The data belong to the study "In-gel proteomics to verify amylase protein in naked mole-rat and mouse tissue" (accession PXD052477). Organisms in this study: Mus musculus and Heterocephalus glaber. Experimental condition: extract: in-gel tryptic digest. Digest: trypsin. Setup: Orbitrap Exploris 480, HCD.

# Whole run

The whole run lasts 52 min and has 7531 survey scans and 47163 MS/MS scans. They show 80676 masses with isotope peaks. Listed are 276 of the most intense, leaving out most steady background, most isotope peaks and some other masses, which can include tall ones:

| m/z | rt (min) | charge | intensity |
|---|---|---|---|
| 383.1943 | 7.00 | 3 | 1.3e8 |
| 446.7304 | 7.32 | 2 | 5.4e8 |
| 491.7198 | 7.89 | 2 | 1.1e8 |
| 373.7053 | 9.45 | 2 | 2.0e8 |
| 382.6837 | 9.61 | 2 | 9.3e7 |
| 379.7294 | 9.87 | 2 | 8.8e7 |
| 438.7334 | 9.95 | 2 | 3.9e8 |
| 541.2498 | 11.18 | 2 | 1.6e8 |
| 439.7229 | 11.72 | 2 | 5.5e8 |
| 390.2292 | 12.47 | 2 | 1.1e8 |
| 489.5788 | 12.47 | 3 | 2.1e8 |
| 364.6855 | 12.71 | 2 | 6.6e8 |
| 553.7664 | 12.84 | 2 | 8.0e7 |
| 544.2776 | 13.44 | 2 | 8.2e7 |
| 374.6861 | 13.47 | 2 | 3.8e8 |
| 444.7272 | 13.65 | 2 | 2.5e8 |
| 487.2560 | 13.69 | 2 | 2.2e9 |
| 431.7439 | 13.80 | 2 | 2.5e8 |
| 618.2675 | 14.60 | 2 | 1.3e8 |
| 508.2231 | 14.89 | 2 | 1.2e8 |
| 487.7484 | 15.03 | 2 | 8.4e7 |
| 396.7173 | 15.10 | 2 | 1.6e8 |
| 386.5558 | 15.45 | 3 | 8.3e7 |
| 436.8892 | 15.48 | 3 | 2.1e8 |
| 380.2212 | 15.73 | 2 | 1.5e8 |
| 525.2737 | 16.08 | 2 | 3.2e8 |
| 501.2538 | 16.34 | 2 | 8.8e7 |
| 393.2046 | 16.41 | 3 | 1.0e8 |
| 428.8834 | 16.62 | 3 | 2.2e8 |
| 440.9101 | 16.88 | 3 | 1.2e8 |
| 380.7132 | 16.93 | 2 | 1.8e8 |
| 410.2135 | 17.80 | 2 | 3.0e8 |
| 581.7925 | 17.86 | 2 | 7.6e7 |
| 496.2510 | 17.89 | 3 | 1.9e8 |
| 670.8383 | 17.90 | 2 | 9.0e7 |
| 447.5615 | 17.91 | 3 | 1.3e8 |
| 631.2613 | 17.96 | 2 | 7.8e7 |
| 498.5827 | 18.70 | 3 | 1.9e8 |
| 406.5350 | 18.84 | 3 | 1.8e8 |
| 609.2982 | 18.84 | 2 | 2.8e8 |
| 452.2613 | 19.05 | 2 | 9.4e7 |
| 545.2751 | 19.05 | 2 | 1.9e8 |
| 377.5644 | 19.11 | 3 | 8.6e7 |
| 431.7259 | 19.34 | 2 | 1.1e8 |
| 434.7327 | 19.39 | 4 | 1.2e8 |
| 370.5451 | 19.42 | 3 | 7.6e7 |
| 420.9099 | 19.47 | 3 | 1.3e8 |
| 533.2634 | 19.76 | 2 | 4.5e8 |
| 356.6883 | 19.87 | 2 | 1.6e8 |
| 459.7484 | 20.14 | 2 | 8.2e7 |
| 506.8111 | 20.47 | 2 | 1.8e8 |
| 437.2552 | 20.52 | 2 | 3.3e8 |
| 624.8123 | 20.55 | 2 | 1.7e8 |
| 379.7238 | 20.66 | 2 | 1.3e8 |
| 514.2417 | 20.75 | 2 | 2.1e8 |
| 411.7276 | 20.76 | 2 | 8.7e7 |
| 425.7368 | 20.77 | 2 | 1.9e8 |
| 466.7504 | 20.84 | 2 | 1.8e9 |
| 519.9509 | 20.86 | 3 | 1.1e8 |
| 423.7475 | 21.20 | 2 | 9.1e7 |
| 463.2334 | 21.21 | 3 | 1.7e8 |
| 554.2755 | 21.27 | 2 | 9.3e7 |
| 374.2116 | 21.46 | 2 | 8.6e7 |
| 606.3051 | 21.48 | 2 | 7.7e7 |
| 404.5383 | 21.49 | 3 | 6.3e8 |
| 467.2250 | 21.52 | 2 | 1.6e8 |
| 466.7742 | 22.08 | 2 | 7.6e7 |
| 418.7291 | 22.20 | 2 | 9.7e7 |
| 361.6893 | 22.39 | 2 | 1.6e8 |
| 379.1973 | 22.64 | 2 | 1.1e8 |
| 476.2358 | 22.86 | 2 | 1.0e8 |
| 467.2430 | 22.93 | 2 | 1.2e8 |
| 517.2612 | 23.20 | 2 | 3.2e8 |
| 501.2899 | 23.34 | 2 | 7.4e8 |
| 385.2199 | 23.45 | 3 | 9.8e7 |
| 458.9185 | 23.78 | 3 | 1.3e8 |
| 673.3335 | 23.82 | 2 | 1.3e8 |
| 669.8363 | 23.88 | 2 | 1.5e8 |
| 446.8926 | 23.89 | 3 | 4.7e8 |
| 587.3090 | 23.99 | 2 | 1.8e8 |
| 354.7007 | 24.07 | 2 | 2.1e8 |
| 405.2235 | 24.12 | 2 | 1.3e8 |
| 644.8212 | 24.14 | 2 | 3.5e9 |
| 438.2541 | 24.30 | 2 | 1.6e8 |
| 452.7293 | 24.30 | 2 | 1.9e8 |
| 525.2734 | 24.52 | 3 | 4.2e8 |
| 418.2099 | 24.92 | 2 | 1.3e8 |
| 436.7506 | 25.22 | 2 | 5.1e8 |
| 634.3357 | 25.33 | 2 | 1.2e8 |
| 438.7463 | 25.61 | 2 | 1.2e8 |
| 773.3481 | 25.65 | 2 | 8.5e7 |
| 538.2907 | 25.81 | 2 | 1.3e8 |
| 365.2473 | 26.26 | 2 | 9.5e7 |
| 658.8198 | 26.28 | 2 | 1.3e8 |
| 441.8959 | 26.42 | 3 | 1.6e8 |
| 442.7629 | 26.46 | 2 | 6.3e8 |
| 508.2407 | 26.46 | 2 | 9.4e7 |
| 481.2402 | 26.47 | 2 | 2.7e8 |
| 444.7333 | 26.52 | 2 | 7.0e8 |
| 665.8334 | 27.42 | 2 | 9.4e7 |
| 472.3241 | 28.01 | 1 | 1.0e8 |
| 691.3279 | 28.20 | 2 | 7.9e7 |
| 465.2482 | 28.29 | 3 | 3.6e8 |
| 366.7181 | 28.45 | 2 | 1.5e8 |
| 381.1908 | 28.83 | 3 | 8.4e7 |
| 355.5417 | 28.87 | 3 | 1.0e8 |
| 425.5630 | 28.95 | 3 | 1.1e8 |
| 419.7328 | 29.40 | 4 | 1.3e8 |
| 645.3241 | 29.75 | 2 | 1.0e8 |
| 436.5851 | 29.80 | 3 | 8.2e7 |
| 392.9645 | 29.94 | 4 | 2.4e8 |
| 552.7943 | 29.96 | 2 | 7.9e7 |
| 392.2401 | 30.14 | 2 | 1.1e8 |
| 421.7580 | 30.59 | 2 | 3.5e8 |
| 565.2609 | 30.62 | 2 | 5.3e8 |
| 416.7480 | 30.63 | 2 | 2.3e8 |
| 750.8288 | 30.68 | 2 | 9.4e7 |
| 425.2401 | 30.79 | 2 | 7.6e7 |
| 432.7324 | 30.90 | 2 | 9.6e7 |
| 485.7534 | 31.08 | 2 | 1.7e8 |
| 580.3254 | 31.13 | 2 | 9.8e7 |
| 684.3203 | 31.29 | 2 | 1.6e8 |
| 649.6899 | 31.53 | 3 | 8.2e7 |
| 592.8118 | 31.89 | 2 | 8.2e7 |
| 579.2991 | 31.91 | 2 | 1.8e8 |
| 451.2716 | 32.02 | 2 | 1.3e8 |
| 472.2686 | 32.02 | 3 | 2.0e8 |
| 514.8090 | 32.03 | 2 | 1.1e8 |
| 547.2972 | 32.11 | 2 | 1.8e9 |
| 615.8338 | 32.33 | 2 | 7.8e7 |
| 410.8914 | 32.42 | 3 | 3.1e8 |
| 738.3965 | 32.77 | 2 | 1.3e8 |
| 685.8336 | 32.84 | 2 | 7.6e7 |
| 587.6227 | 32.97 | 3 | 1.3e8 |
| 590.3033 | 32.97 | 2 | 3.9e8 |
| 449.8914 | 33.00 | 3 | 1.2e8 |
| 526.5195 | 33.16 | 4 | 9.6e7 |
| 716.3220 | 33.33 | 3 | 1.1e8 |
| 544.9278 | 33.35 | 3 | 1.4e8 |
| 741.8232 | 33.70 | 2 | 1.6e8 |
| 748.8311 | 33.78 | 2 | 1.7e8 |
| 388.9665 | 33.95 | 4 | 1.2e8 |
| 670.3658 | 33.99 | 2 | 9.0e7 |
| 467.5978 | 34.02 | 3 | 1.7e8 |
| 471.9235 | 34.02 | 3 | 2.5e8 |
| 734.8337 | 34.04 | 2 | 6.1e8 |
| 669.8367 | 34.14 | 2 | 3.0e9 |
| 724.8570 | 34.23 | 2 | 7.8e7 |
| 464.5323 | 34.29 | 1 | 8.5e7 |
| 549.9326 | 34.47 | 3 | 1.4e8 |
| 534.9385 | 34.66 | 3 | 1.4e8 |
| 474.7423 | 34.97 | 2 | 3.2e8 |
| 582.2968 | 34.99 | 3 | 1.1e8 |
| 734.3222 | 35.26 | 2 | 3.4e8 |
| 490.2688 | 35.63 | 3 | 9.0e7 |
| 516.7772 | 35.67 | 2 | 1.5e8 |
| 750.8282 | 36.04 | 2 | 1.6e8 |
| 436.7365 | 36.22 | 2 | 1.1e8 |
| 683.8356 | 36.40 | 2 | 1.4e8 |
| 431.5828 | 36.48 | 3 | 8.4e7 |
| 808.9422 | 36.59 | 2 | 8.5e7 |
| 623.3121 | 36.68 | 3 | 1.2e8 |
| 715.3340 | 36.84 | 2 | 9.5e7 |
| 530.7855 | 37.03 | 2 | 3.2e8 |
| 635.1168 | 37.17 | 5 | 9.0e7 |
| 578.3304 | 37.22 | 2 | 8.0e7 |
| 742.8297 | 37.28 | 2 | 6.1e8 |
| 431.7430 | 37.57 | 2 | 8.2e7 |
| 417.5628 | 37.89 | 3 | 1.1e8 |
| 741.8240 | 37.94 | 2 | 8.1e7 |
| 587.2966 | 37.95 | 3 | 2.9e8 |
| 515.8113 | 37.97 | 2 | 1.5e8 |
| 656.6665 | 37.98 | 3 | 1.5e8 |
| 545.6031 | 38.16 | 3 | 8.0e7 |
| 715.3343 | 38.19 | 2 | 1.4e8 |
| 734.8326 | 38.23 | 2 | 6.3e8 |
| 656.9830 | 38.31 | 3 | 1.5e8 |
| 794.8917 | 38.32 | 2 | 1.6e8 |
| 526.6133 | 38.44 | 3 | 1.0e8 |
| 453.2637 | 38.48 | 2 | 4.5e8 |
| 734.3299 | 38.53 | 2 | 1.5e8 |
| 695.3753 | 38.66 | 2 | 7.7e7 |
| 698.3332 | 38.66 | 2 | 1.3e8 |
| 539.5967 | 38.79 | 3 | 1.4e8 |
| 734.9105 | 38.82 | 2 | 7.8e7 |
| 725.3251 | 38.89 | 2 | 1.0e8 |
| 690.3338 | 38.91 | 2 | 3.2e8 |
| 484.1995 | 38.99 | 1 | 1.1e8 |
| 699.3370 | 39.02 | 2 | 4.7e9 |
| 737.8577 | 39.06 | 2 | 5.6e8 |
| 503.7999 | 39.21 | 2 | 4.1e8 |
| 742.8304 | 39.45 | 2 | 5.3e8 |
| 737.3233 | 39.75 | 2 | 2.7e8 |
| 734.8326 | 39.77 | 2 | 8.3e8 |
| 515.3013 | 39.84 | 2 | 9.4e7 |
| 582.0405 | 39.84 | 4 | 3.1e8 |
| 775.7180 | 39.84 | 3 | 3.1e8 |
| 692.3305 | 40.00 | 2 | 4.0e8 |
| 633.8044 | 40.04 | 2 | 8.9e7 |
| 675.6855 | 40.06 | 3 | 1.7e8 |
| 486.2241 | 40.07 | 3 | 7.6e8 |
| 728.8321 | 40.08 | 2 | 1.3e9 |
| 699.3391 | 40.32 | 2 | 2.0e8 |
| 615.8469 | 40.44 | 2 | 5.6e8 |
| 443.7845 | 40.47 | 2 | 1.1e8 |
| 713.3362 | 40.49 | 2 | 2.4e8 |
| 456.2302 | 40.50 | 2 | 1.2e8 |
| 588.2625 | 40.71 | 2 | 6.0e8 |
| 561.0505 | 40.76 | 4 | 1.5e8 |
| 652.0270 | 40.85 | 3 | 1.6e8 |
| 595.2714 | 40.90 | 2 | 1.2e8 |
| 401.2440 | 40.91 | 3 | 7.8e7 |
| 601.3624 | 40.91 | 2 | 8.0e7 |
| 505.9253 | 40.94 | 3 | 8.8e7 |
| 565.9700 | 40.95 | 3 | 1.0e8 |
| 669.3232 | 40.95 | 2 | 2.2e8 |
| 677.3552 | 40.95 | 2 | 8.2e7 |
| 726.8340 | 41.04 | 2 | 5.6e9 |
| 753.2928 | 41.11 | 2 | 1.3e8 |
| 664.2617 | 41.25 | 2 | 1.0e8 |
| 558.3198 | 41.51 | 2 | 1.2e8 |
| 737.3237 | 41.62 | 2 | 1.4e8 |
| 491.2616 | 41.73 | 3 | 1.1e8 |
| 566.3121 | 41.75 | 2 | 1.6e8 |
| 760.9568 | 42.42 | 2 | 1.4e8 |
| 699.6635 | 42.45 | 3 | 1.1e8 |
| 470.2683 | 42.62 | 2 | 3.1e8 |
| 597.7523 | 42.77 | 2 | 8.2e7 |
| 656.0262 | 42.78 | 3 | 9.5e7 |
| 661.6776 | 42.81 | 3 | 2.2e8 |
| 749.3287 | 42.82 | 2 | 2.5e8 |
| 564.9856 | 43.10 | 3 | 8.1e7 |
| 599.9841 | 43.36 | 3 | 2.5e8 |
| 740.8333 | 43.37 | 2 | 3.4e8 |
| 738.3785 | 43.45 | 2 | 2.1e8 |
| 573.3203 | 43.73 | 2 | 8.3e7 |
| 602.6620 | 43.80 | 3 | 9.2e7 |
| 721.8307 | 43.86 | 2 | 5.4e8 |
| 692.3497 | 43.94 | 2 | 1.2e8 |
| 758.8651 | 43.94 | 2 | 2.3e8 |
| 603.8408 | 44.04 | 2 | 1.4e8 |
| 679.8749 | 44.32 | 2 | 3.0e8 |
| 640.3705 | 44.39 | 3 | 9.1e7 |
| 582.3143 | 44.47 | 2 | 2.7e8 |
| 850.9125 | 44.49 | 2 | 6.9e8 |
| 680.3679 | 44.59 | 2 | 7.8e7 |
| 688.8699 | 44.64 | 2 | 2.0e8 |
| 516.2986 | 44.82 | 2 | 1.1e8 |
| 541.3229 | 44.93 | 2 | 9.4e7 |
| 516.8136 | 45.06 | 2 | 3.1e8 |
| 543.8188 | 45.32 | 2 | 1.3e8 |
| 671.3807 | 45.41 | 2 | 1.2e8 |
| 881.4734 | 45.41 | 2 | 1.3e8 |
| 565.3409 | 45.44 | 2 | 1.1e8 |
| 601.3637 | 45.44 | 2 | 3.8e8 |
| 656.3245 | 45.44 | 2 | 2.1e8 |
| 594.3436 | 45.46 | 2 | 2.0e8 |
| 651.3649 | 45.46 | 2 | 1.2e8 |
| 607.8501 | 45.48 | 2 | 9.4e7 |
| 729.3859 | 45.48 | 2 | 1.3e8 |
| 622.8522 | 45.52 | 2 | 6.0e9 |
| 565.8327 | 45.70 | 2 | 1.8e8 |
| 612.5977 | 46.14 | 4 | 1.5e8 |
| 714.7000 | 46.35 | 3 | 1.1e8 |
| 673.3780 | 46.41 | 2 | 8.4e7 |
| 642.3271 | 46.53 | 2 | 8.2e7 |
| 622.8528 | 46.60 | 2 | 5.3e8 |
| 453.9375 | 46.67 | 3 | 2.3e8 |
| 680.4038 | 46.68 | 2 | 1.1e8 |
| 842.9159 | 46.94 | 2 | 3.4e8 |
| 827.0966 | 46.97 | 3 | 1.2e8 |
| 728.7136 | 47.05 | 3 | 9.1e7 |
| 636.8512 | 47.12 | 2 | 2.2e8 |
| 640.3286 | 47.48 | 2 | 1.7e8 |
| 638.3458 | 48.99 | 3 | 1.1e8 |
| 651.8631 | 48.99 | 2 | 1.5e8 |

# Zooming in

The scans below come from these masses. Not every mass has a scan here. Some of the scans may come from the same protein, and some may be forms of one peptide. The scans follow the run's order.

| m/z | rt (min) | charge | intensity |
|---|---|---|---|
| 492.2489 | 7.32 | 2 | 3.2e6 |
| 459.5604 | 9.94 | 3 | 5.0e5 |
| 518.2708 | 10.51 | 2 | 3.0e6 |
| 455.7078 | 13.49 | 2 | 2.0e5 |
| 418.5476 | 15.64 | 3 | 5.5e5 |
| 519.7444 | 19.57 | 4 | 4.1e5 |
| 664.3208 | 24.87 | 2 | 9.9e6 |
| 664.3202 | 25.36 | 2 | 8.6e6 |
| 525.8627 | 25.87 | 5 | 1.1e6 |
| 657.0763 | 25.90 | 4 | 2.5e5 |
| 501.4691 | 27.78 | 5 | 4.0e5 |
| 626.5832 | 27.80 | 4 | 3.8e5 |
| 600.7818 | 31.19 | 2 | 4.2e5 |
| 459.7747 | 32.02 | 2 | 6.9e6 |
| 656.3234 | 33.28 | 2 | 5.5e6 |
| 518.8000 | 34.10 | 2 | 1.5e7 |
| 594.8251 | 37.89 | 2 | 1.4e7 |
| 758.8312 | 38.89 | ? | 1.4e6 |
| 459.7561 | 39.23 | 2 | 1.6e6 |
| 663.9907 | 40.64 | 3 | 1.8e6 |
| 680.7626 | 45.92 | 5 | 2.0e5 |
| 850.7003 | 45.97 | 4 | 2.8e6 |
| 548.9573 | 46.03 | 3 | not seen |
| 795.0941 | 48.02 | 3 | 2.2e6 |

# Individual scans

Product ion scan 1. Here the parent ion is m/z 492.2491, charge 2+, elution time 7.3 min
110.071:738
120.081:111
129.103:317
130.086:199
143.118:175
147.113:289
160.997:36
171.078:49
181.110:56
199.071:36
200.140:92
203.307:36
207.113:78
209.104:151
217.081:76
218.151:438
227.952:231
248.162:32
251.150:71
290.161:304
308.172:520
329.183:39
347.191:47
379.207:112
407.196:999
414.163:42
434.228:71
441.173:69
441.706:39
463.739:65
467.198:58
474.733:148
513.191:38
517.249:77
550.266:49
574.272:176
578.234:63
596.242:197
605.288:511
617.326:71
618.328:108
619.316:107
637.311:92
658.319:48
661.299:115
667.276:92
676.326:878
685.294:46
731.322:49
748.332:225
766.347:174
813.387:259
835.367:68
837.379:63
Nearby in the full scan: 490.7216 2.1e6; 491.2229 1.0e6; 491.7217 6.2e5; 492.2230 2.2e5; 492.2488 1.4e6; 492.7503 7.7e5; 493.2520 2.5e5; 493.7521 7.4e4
Peak assignments: imm H at 110.071, y1-H2O at 129.103, y1-NH3 at 130.086, a2 at 143.118, y1 at 147.113, internal HA-CO at 181.110, internal SE-H2O at 199.071, y2-H2O at 200.140, internal HA at 209.104, internal SE at 217.081, y2 at 218.151, internal LH at 251.150, b3-H2O at 290.161, b3 at 308.172, y3-H2O at 329.183, y3 at 347.191, b4 at 379.207, y8²⁺ at 407.196, y4 at 434.228, y9²⁺ at 463.739, b6 at 550.266, y6 at 605.288, b7 at 637.311, y7-H2O at 658.319, y7 at 676.326, b8-H2O at 748.332, b8 at 766.347, y8 at 813.387, b9 at 837.379
Candidates: {"GLHAGNSEAK": "99%"}
Another precursor seems to contribute: FSSSGGGGGGGR (2+, m/z 491.72): y7 at 517.249, y8 at 574.272, y9 at 661.299, y11 at 835.367

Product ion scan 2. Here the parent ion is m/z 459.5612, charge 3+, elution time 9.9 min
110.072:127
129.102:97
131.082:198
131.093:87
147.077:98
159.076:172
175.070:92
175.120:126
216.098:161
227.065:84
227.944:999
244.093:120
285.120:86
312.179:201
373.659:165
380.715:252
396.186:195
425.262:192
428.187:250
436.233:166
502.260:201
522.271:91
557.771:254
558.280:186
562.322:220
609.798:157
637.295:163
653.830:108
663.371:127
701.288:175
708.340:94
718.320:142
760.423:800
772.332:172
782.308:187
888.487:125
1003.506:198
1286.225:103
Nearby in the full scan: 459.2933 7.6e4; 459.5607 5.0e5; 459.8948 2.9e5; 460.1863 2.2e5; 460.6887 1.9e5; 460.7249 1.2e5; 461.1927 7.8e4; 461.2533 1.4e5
Peak assignments: imm H at 110.072, a2 at 131.082, internal SS-CO at 147.077, b2 at 159.076, internal SS at 175.070, y1 at 175.120, internal SQ at 216.098, internal QD at 244.093, y2 at 312.179, y6²⁺ at 380.715, y3 at 425.262, y7-NH3²⁺ at 436.233, y8²⁺ at 502.260, y9-NH3²⁺ at 557.771, y4 at 562.322, y10²⁺ at 609.798, y5 at 663.371, y6 at 760.423, y7 at 888.487, y8 at 1003.506
Candidates: {"ASSQDQPTHLHR": "99%"}

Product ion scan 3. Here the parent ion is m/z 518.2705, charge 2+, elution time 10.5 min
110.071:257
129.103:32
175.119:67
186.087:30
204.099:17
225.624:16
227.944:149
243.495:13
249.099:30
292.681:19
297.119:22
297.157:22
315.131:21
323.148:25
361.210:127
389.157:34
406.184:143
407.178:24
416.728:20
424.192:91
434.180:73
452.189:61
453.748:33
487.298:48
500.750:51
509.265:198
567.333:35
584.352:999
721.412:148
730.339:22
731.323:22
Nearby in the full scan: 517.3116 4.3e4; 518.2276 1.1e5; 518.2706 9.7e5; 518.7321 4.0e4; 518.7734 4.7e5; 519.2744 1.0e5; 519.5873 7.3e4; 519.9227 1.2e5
Peak assignments: imm H at 110.071, y1 at 175.119, internal GQ at 186.087, y5²⁺ at 292.681, b3-H2O at 297.119, internal PAQ at 297.157, b3 at 315.131, internal GQH at 323.148, y6²⁺ at 361.210, y7-NH3²⁺ at 416.728, a4 at 424.192, b4-H2O at 434.180, b4 at 452.189, y8²⁺ at 453.748, y4 at 487.298, prec-H2O²⁺ at 509.265, y5-NH3 at 567.333, y5 at 584.352, y6 at 721.412, b7-H2O at 730.339, b7-NH3 at 731.323
Candidates: {"EGQHPAQLR": "99%"}

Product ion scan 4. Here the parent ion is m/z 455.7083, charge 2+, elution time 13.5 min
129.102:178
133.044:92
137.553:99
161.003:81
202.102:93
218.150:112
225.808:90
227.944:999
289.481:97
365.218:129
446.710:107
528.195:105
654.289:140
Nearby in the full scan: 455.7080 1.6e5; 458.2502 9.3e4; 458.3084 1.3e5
Peak assignments: y1-H2O at 129.102, imm C(cam) at 133.044, y2 at 218.150, y3 at 365.218, prec-H2O²⁺ at 446.710, b4-H2O at 528.195, y5 at 654.289
Candidates: {"QQC[+57.0215]EFAK": "85%"}

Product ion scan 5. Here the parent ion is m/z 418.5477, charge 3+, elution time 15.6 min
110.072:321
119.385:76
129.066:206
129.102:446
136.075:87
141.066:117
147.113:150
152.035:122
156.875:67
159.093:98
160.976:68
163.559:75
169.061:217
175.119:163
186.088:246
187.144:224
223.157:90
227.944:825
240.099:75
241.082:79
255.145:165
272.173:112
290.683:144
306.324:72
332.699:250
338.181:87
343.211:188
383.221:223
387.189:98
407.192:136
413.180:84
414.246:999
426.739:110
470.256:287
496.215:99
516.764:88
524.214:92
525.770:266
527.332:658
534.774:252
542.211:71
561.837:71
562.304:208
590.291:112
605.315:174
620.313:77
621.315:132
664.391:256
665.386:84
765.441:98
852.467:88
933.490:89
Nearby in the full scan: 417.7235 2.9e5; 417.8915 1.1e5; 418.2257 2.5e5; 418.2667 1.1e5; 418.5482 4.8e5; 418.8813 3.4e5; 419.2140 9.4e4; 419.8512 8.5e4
Peak assignments: imm H at 110.072, b2-NH3 at 169.061, y1 at 175.119, b2 at 186.088, y2-NH3 at 255.145, y2 at 272.173, y6²⁺ at 332.699, y3 at 343.211, y7²⁺ at 383.221, internal SSTH at 413.180, y4 at 414.246, y8²⁺ at 426.739, y9²⁺ at 470.256, y10-H2O²⁺ at 525.770, y5 at 527.332, y10²⁺ at 534.774, y11-NH3²⁺ at 590.291, y6 at 664.391, y7 at 765.441, y8 at 852.467
Candidates: {"GQESSTHIAAPR": "99%"}

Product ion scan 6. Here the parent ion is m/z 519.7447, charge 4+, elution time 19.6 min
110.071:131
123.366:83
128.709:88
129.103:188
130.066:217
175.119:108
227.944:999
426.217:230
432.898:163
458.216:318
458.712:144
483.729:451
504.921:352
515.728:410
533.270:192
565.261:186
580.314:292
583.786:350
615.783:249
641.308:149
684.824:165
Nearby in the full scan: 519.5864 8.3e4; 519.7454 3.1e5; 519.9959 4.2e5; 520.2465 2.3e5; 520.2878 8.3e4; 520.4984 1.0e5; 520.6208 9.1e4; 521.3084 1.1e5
Peak assignments: imm H at 110.071, y1 at 175.119, y7-CH4SO²⁺ at 426.217, y7²⁺ at 458.216, y8-CH4SO²⁺ at 483.729, y8²⁺ at 515.728, y9²⁺ at 565.261, y10-CH4SO²⁺ at 583.786, y10²⁺ at 615.783
Candidates: {"KVEWTSDTVDNEHM[+15.9949]GRR": "90%"}

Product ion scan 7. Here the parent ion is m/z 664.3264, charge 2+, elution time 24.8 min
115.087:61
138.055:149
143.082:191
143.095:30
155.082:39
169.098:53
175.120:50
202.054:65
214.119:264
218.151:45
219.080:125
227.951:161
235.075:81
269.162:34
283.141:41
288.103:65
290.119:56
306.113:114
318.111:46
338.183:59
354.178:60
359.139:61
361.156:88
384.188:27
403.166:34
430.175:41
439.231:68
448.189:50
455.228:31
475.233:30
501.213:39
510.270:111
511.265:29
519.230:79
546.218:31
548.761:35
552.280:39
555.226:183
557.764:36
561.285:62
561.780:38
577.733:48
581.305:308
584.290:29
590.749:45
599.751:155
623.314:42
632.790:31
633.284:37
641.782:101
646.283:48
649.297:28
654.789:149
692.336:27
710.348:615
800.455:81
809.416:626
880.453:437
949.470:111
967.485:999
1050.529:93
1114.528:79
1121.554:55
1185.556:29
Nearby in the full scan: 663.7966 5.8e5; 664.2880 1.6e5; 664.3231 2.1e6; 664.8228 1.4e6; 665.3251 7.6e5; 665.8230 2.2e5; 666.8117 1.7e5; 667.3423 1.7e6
Peak assignments: a2 at 115.087, b2 at 143.082, y1 at 175.120, b3 at 214.119, internal AM[+15.9949] at 219.080, internal M[+15.9949]S at 235.075, internal AM[+15.9949]S-H2O at 288.103, internal AAM[+15.9949] at 290.119, internal AM[+15.9949]S at 306.113, y2 at 338.183, b4 at 361.156, b5-CH4SO at 384.188, b5-H2O at 430.175, y3 at 439.231, b5 at 448.189, b6-CH4SO at 455.228, b6-H2O at 501.213, y4 at 510.270, y10-H2O²⁺ at 548.761, y10²⁺ at 557.764, y5 at 581.305, y6-H2O at 692.336, y6 at 710.348, y7 at 809.416, y8 at 880.453, y9-H2O at 949.470, y9 at 967.485, y10-CH4SO at 1050.529, y10 at 1114.528, y11-CH4SO at 1121.554, y11 at 1185.556
Candidates: {"AAAM[+15.9949]SAVEAATYR": "90%"}

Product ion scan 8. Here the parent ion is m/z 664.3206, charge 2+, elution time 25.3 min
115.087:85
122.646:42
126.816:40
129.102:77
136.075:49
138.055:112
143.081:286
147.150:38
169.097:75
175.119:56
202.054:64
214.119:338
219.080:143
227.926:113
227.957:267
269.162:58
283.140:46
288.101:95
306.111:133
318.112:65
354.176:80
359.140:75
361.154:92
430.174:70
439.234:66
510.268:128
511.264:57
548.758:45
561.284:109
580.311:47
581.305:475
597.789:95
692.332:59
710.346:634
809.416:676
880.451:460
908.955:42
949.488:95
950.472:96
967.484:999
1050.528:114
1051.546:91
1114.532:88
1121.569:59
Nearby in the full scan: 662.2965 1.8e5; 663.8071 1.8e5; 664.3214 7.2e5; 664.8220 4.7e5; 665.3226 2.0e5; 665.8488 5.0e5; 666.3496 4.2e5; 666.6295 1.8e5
Same precursor as scan 7 and at about the same time. Shared peaks include that scan's y1, y3, y4, y5, y6, y7, y8 and y9.
Peak assignments: a2 at 115.087, imm Y at 136.075, b2 at 143.081, y1 at 175.119, b3 at 214.119, internal AM[+15.9949] at 219.080, internal AM[+15.9949]S-H2O at 288.101, internal AM[+15.9949]S at 306.111, b4 at 361.154, b5-H2O at 430.174, y3 at 439.234, y4 at 510.268, y10-H2O²⁺ at 548.758, y5 at 581.305, y6-H2O at 692.332, y6 at 710.346, y7 at 809.416, y8 at 880.451, y9 at 967.484, y10-CH4SO at 1050.528
Candidates: {"AAAM[+15.9949]SAVEAATYR": "99%"}

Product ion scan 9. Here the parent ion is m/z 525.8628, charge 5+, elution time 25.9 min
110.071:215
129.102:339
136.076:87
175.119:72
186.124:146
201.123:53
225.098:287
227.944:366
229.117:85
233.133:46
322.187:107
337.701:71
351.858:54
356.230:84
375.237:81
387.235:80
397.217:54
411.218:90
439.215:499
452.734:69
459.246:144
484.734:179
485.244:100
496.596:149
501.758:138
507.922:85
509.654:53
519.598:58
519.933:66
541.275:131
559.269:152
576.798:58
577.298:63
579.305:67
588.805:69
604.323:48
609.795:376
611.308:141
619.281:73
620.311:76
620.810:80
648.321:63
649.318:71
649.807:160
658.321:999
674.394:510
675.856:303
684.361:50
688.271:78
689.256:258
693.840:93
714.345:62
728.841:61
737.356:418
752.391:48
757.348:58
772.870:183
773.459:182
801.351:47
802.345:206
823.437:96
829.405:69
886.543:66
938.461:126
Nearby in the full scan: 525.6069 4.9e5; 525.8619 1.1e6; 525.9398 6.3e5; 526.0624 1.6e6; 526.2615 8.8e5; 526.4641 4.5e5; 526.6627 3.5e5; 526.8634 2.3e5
Peak assignments: imm H at 110.071, y1 at 175.119, internal GK at 186.124, internal VE-CO at 201.123, internal VE at 229.117, y2 at 322.187, b4 at 356.230, b8²⁺ at 411.218, y10³⁺ at 439.215, y3 at 459.246, b9²⁺ at 484.734, y7²⁺ at 501.758, b10²⁺ at 541.275, y8²⁺ at 559.269, b11²⁺ at 576.798, b11²⁺ isotope at 577.298, y9²⁺ at 609.795, b12-H2O²⁺ at 611.308, y4 at 619.281, b12²⁺ at 620.311, b12²⁺ isotope at 620.810, y10-H2O²⁺ at 649.318, y10-NH3²⁺ at 649.807, y10²⁺ at 658.321, b7 at 684.361, y11²⁺ at 693.840, y18³⁺ at 714.345, y12-NH3²⁺ at 728.841, y12²⁺ at 737.356, y19³⁺ at 757.348, y13²⁺ at 772.870, y14²⁺ at 829.405, b18-H2O²⁺ at 938.461
Candidates: {"AGKVEAQHM[+15.9949]LASAPTDRNLC[+57.0215]HFR": "99%"}

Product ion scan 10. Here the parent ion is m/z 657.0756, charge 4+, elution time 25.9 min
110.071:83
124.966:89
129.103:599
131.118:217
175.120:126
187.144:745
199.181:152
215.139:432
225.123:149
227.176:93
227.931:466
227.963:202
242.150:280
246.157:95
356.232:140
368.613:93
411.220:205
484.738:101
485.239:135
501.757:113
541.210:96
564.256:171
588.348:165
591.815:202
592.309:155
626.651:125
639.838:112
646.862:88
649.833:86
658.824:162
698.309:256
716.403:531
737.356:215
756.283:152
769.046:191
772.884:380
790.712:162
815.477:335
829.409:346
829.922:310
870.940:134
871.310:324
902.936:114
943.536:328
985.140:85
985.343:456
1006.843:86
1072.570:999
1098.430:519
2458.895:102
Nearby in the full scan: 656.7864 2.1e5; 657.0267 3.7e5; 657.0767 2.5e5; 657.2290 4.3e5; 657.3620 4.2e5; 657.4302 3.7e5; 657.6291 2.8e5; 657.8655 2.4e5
Same neutral mass as scan 9, in a different charge state and at about the same time. Shared peaks include that scan's b4, b8²⁺, b9²⁺, y1, y7²⁺, y12²⁺, y13²⁺ and y14²⁺.
Peak assignments: imm H at 110.071, y1 at 175.120, b4 at 356.232, b8²⁺ at 411.220, b9²⁺ at 484.738, y7²⁺ at 501.757, y12²⁺ at 737.356, y13²⁺ at 772.884, y14²⁺ at 829.409, y15-CH4SO²⁺ at 870.940, y15²⁺ at 902.936
Candidates: {"AGKVEAQHM[+15.9949]LASAPTDRNLC[+57.0215]HFR": "90%"}

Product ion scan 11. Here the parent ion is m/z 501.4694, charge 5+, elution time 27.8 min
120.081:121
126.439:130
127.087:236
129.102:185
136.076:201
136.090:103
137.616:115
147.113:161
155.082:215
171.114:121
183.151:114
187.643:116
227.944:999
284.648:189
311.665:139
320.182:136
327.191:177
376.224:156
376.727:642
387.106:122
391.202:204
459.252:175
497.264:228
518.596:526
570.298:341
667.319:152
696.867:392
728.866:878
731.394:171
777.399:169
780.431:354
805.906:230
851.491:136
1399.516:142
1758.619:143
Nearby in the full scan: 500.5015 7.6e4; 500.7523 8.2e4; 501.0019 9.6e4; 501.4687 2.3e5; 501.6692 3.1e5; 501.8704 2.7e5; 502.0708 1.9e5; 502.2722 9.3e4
Peak assignments: a2 at 129.102, y1 at 147.113, y4 at 376.224, y14³⁺ at 518.596, b5 at 570.298, y13-CH4SO²⁺ at 696.867, y13²⁺ at 728.866, y14²⁺ at 777.399, b7 at 780.431, y15²⁺ at 805.906
Candidates: {"VGERQPLLGPPESM[+15.9949]REHVVAASK": "90%"}

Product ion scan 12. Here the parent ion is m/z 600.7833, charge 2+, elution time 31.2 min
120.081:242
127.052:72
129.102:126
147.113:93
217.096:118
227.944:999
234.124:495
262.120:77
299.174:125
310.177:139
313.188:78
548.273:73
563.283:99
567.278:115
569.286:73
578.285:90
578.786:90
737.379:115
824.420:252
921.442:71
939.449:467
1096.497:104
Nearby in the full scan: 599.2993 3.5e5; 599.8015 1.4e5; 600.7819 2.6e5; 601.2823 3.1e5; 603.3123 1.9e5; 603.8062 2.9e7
Peak assignments: imm F at 120.081, y1-H2O at 129.102, y1 at 147.113, a2 at 234.124, b2 at 262.120, internal GLQ at 299.174, y2 at 310.177, y4 at 567.278, y6 at 737.379, y7 at 824.420, y8-H2O at 921.442, y8 at 939.449
Candidates: {"NFDSGLQEYK": "99%"}

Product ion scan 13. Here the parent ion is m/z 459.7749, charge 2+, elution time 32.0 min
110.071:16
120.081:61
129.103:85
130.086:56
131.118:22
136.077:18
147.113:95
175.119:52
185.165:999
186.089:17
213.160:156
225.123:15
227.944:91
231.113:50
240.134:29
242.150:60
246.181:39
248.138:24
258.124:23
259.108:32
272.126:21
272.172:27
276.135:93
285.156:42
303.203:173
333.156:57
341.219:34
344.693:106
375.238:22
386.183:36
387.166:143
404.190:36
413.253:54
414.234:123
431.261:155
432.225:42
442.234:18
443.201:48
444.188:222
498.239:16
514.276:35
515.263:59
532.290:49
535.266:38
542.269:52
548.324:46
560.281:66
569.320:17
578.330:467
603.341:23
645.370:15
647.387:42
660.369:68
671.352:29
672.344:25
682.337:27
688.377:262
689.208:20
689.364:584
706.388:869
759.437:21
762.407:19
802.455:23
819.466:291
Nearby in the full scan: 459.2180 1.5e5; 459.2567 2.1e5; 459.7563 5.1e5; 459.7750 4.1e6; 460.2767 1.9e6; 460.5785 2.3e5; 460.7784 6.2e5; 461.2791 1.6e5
Peak assignments: imm F at 120.081, y1-H2O at 129.103, y1-NH3 at 130.086, y1 at 147.113, a2 at 185.165, internal QG at 186.089, b2 at 213.160, internal IQ at 242.150, y2 at 246.181, internal QF-CO at 248.138, internal QF at 276.135, internal QGV at 285.156, y3 at 303.203, internal FQG at 333.156, b3 at 341.219, internal QFQ at 404.190, y4-H2O at 413.253, y4-NH3 at 414.234, y4 at 431.261, internal FQGV at 432.225, y5 at 578.330, y6-NH3 at 689.364, y6 at 706.388, y7-NH3 at 802.455, y7 at 819.466
Candidates: {"VIQFQGVK": "99%"}

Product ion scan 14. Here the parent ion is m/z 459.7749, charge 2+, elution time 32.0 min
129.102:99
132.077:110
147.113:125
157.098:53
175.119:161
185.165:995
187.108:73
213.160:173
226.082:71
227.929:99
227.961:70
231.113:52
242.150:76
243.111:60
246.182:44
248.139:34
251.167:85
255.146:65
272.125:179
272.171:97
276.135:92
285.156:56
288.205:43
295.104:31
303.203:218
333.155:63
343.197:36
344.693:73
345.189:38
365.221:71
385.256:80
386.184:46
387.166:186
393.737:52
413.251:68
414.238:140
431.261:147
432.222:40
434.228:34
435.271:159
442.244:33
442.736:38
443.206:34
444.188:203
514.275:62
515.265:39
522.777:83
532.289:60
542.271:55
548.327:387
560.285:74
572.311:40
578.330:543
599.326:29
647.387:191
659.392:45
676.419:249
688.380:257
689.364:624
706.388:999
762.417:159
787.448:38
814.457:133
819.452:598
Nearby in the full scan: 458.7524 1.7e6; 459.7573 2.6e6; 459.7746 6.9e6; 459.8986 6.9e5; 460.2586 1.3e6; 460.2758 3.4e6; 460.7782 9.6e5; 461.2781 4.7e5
The same precursor as scan 13 and at about the same time. The peaks in common include that scan's b2, y1, y2, y3, y4, y5 and y6.
Peak assignments: y1-H2O at 129.102, y1 at 147.113, a2 at 185.165, b2 at 213.160, internal IQ at 242.150, y2 at 246.182, internal QF-CO at 248.139, internal QF at 276.135, internal QGV at 285.156, y3 at 303.203, internal FQG at 333.155, y6-NH3²⁺ at 345.189, y4-H2O at 413.251, y4-NH3 at 414.238, y4 at 431.261, internal FQGV at 432.222, y5 at 578.330, y6-NH3 at 689.364, y6 at 706.388
Candidates: {"VIQFQGVK": "99%"}
Another precursor seems to contribute: VGDVYIPR (2+, m/z 459.76): b2 at 157.098, y1 at 175.119, b3 at 272.125, y2 at 272.171, y3 at 385.256, y5 at 647.387, y6 at 762.417

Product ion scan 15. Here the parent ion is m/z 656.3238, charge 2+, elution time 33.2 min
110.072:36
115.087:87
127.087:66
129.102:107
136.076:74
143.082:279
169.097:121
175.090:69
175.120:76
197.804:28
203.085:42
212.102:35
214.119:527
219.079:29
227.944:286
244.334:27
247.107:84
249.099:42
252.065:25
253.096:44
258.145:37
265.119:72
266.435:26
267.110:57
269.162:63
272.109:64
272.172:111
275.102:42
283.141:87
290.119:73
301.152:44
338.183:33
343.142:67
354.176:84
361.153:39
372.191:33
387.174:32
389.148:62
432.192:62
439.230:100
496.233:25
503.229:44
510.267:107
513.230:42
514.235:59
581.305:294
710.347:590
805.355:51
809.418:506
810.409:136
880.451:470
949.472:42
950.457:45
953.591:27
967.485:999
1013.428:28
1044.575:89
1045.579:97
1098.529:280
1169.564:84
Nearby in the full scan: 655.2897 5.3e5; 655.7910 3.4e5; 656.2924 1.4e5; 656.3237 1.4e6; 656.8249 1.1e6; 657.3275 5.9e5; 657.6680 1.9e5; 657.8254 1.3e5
Relative to scan 8, the neutral mass is about 15.99 Da lighter. Recurring here: that scan's y1, y3, y4, y5, y6, y7, y8 and y9.
Peak assignments: a2 at 115.087, imm Y at 136.076, b2 at 143.082, internal AM-CO at 175.090, y1 at 175.120, internal AM at 203.085, b3 at 214.119, internal MS at 219.079, internal TY-H2O at 247.107, internal SAV at 258.145, internal TY at 265.119, internal AMS-H2O at 272.109, internal AMS at 290.119, y2 at 338.183, internal AAMS at 361.153, b5 at 432.192, y3 at 439.230, b6 at 503.229, y4 at 510.267, y5 at 581.305, y6 at 710.347, y7 at 809.418, y8 at 880.451, y9-H2O at 949.472, y9-NH3 at 950.457, y9 at 967.485, y10 at 1098.529, y11 at 1169.564
Candidates: {"AAAMSAVEAATYR": "99%"}

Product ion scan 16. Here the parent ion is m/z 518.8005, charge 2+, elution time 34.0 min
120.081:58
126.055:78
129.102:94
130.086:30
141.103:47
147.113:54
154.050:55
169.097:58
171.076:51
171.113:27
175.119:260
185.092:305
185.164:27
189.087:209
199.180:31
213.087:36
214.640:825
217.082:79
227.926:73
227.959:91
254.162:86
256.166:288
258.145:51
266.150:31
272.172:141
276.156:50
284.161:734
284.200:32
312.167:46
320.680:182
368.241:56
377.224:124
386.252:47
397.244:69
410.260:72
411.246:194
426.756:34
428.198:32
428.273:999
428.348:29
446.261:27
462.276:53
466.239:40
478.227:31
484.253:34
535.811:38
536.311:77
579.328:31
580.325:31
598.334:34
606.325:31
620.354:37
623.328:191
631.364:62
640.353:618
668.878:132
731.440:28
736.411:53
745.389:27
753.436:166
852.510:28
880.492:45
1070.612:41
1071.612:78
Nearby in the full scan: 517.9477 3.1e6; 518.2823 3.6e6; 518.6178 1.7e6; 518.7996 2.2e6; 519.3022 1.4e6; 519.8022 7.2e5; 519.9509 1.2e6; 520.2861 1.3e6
Peak assignments: internal AV at 171.113, y1 at 175.119, b2 at 185.092, internal PD at 213.087, internal PR at 254.162, a3 at 256.166, b3-H2O at 266.150, b3 at 284.161, y5-NH3²⁺ at 312.167, y5²⁺ at 320.680, y6²⁺ at 377.224, b4 at 397.244, y3-H2O at 410.260, y3-NH3 at 411.246, y7²⁺ at 426.756, y3 at 428.273, y8²⁺ at 462.276, internal PDPR at 466.239, y5-NH3 at 623.328, y5 at 640.353, y6-NH3 at 736.411, y6 at 753.436, y7 at 852.510
Candidates: {"[+42.0106]-AAVIPDPRR": "99%"}

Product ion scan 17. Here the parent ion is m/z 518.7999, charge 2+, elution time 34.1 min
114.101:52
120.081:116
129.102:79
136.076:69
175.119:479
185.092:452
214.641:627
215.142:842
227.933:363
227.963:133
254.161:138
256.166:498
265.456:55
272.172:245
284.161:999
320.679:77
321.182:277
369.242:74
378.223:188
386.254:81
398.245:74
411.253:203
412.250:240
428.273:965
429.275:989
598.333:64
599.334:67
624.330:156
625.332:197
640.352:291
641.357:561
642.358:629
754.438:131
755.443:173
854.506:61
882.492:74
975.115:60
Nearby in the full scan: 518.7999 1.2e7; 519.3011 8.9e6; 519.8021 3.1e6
The same precursor as scan 16 and at about the same time. Shared peaks include that scan's b2, b3, y1, y3, y5 and y5²⁺.
Peak assignments: y1 at 175.119, b2 at 185.092, a3 at 256.166, b3 at 284.161, y5²⁺ at 320.679, y3 at 428.273, y5 at 640.352
Candidates: {"[+42.0106]-AAVIPDPRR": "95%"}

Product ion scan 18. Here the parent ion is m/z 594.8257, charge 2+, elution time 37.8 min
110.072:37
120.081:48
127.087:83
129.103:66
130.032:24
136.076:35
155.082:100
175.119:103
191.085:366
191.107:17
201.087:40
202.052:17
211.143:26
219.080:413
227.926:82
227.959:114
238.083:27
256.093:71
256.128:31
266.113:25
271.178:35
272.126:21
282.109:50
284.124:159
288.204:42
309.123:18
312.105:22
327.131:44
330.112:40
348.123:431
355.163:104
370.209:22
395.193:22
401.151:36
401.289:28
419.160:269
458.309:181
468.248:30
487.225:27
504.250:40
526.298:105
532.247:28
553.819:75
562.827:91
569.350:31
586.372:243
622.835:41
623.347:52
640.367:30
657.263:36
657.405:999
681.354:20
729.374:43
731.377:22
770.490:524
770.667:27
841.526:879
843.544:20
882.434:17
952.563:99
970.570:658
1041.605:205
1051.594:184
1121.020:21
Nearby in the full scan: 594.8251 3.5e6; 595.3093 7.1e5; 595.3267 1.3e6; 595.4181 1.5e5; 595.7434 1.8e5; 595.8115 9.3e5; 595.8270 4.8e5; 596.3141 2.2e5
Peak assignments: b2-CH4SO at 155.082, y1 at 175.119, a2 at 191.085, internal AE at 201.087, b2 at 219.080, y2-NH3 at 271.178, internal AEA at 272.126, b3-CH4SO at 284.124, y2 at 288.204, b3-H2O at 330.112, b3 at 348.123, b4-CH4SO at 355.163, internal IAQG at 370.209, b4-H2O at 401.151, y3 at 401.289, b4 at 419.160, y4 at 458.309, b5-CH4SO at 468.248, a5 at 504.250, b5 at 532.247, prec-CH4SO²⁺ at 562.827, y5 at 586.372, y6 at 657.405, y7 at 770.490, y8 at 841.526, y9-H2O at 952.563, y9 at 970.570, y10 at 1041.605
Candidates: {"M[+15.9949]AEAIAQGLIR": "99%"}

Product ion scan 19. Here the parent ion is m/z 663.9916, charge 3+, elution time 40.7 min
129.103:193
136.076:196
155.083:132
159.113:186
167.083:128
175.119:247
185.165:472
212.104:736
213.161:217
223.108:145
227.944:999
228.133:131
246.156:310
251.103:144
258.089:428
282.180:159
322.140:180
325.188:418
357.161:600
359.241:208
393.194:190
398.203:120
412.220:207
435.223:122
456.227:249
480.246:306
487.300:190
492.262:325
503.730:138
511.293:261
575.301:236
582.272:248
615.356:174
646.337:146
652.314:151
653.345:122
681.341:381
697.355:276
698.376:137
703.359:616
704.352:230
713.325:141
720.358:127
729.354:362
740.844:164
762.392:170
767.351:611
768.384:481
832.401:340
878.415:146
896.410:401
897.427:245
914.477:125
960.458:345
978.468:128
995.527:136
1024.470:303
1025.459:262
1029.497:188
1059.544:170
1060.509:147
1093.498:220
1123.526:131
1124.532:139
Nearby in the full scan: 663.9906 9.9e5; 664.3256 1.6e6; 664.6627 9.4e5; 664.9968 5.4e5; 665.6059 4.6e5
Peak assignments: a2 at 159.113, y1 at 175.119, y2 at 246.156, internal PNL at 325.188, internal PC[+57.0215]V at 357.161, y3 at 393.194, b4 at 398.203, internal SPNL at 412.220, internal PC[+57.0215]VV at 456.227, y4 at 492.262, y9-H2O²⁺ at 503.730, b5 at 511.293, y5-CH4SO at 575.301, internal PNLPC[+57.0215] at 582.272, y6-CH4SO at 646.337, internal PNLPC[+57.0215]V at 681.341, y7-CH4SO at 703.359, y7 at 767.351, b7 at 768.384, y8-CH4SO at 832.401, y8 at 896.410, y9-CH4SO at 960.458, y9 at 1024.470, y10 at 1123.526, y10 isotope at 1124.532
Candidates: {"VSPNLPC[+57.0215]VVQEGAM[+15.9949]VM[+15.9949]AR": "99%"}
Another precursor seems to contribute: VLSYAPGPLDTDM[+15.9949]QQLAR (3+, m/z 664.33): b2 at 213.161, y3 at 359.241, y4 at 487.300, y5 at 615.356, y6 at 762.392, y8 at 978.468, y9 at 1093.498

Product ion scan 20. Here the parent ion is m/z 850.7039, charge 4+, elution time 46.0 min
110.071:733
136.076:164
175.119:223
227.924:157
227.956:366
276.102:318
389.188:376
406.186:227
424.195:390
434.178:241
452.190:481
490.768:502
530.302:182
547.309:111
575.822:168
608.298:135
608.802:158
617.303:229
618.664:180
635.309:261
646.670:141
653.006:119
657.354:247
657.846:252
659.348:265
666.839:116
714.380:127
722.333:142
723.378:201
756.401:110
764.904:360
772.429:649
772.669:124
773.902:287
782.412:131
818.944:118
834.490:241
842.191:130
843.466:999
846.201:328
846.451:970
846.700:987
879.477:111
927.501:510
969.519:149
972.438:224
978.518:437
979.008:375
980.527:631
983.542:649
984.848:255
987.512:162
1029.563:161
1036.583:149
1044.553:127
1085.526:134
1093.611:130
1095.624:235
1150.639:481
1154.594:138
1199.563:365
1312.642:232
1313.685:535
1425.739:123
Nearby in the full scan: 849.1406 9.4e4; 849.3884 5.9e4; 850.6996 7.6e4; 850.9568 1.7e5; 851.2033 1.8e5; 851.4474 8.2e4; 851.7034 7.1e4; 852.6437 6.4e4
Peak assignments: imm H at 110.071, imm Y at 136.076, y1 at 175.119, a4 at 424.195, b4-H2O at 434.178, b4 at 452.190, y9²⁺ at 490.768, y5 at 530.302, y10²⁺ at 547.309, y11²⁺ at 575.822, b11-H2O²⁺ at 608.298, b11-H2O²⁺ isotope at 608.802, b11²⁺ at 617.303, y18³⁺ at 618.664, y12²⁺ at 657.354, y6 at 659.348, b12²⁺ at 666.839, b13-H2O²⁺ at 714.380, b13²⁺ at 723.378, b14-H2O²⁺ at 764.904, y7 at 772.429, b14²⁺ at 773.902, y8 at 843.466, prec-H2O⁴⁺ at 846.201, prec-NH3⁴⁺ at 846.451, prec-NH3⁴⁺ isotope at 846.700, y18²⁺ at 927.501, y19-NH3²⁺ at 969.519, b19-H2O²⁺ at 978.518, b19-NH3²⁺ at 979.008, y9 at 980.527, y28³⁺ at 983.542, b19²⁺ at 987.512, y10 at 1093.611, y11 at 1150.639, y12 at 1313.685
Candidates: {"EGQHPAQLRTDVLTPAGTTIYGLHALEQGGLR": "90%"}
Another precursor seems to contribute: M[+15.9949]QLINLSYSPDFEK (2+, m/z 850.91): b2 at 276.102, b3 at 389.188, y6 at 722.333, y8 at 972.438, y10 at 1199.563, y11 at 1312.642

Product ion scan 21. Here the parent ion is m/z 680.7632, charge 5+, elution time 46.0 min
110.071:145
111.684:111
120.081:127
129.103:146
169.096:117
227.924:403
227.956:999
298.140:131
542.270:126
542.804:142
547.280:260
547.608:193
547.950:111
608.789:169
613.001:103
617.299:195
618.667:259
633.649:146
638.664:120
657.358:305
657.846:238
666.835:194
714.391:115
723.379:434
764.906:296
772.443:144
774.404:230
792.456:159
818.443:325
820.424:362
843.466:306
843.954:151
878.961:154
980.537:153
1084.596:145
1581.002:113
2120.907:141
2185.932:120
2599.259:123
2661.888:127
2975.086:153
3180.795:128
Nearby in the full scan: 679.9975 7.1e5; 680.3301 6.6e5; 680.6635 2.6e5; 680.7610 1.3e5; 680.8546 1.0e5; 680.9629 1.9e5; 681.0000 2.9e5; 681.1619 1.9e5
Same neutral mass as scan 20, at another charge and at about the same time. Recurring here: scan 20's b11²⁺, b12²⁺, b13²⁺, y7, y8, y9, y12²⁺ and y18³⁺.
Peak assignments: imm H at 110.071, b11-NH3²⁺ at 608.789, b11²⁺ at 617.299, y18³⁺ at 618.667, y12²⁺ at 657.358, b12²⁺ at 666.835, b13²⁺ at 723.379, b14-H2O²⁺ at 764.906, y7 at 772.443, y8 at 843.466, y17²⁺ at 878.961, y9 at 980.537
Candidates: {"EGQHPAQLRTDVLTPAGTTIYGLHALEQGGLR": "90%"}

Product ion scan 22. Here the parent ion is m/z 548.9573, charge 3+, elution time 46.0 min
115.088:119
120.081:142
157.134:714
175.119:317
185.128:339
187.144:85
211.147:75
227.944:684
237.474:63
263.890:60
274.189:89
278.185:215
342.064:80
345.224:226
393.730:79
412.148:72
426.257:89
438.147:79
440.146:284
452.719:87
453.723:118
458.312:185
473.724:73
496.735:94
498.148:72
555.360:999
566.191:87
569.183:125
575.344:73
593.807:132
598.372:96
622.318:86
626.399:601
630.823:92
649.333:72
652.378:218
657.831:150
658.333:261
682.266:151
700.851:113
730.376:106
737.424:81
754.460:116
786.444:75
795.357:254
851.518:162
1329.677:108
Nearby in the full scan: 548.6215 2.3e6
Peak assignments: no ion series assigned
Candidates: no peptide assigned

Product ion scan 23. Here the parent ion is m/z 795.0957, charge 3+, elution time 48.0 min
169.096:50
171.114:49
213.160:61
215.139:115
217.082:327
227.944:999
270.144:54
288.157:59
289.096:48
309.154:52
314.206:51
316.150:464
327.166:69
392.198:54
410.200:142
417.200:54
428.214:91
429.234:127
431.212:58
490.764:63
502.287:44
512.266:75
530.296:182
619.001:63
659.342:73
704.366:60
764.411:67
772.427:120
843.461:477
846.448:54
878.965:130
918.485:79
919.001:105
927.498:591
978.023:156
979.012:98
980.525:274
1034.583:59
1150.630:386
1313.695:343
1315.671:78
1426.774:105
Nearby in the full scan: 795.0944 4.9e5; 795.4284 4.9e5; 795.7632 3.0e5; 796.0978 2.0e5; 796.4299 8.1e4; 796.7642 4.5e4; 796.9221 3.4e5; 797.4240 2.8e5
Compared with scan 21, this peptide measures about 1016.51 Da lighter. Shared peaks include scan 21's y7, y8, y9 and y17²⁺.
Peak assignments: internal PA at 169.096, internal GL at 171.114, internal VL at 213.160, internal LT at 215.139, b2 at 217.082, internal TPA at 270.144, a3 at 288.157, internal VLT at 314.206, b3 at 316.150, internal TPAG at 327.166, internal LEQG at 428.214, b4 at 429.234, y9²⁺ at 490.764, b5-H2O at 512.266, y5 at 530.296, y6 at 659.342, y14²⁺ at 764.411, y7 at 772.427, y8 at 843.461, y17²⁺ at 878.965, b18-H2O²⁺ at 918.485, y18-NH3²⁺ at 919.001, b18²⁺ at 927.498, y19²⁺ at 978.023, y9 at 980.525, y20²⁺ at 1034.583, y11 at 1150.630, y12 at 1313.695, y13 at 1426.774
Candidates: {"TDVLTPAGTTIYGLHALEQGGLR": "99%"}

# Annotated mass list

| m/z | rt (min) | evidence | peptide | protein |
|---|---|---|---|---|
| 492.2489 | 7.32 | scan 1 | GLHAGNSEAK | Pycr3 |
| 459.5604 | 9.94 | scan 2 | ASSQDQPTHLHR | C1rl |
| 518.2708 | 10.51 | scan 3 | EGQHPAQLR | Pycr3 |
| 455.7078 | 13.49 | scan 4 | QQC[+57.0215]EFAK | NECAP2 |
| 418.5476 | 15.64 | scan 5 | GQESSTHIAAPR | C1rl |
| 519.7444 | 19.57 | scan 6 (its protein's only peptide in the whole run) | KVEWTSDTVDNEHM[+15.9949]GRR | PPP1R11 (rests on one peptide) |
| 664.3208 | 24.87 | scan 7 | AAAM[+15.9949]SAVEAATYR | Pycr3 |
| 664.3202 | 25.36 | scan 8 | AAAM[+15.9949]SAVEAATYR | Pycr3 |
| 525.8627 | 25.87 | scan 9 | AGKVEAQHM[+15.9949]LASAPTDRNLC[+57.0215]HFR | Pycr3 |
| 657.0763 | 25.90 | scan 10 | AGKVEAQHM[+15.9949]LASAPTDRNLC[+57.0215]HFR | Pycr3 |
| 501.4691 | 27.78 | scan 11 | VGERQPLLGPPESM[+15.9949]REHVVAASK | Eif3c |
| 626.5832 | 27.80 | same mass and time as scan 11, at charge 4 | VGERQPLLGPPESM[+15.9949]REHVVAASK | Eif3c |
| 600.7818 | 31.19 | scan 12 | NFDSGLQEYK | OCLN |
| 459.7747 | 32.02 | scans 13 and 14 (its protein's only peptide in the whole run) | VIQFQGVK | Lgmn (rests on one peptide) |
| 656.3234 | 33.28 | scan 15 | AAAMSAVEAATYR | Pycr3 |
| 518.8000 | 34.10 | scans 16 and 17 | [+42.0106]-AAVIPDPRR | Pycr3 |
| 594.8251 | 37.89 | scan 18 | M[+15.9949]AEAIAQGLIR | Pycr3 |
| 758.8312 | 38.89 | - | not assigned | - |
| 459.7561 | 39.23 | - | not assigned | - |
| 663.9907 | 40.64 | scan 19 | VSPNLPC[+57.0215]VVQEGAM[+15.9949]VM[+15.9949]AR | Pycr3 |
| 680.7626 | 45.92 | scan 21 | EGQHPAQLRTDVLTPAGTTIYGLHALEQGGLR | Pycr3 |
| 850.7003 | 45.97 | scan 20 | EGQHPAQLRTDVLTPAGTTIYGLHALEQGGLR | Pycr3 |
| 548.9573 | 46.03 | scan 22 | not assigned | - |
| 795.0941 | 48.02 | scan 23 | TDVLTPAGTTIYGLHALEQGGLR | Pycr3 |

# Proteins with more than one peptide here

- Scans 1, 3, 7, 8, 9, 10, 15, 16, 17, 18, 19, 20, 21 and 23: 9 peptides of Pyrroline-5-carboxylate reductase 3 (Pycr3, G5AWF2, Heterocephalus glaber). These scans cover residues 2-10, 19-52, 123-150 and 223-267 of its 274 residues.
- Scans 2 and 5: 2 peptides of Complement C1r subcomponent-like protein isoform X1 (C1rl, A0AAX6QNG8, Heterocephalus glaber). These scans cover residues 60-71 and 141-152 of its 492 residues.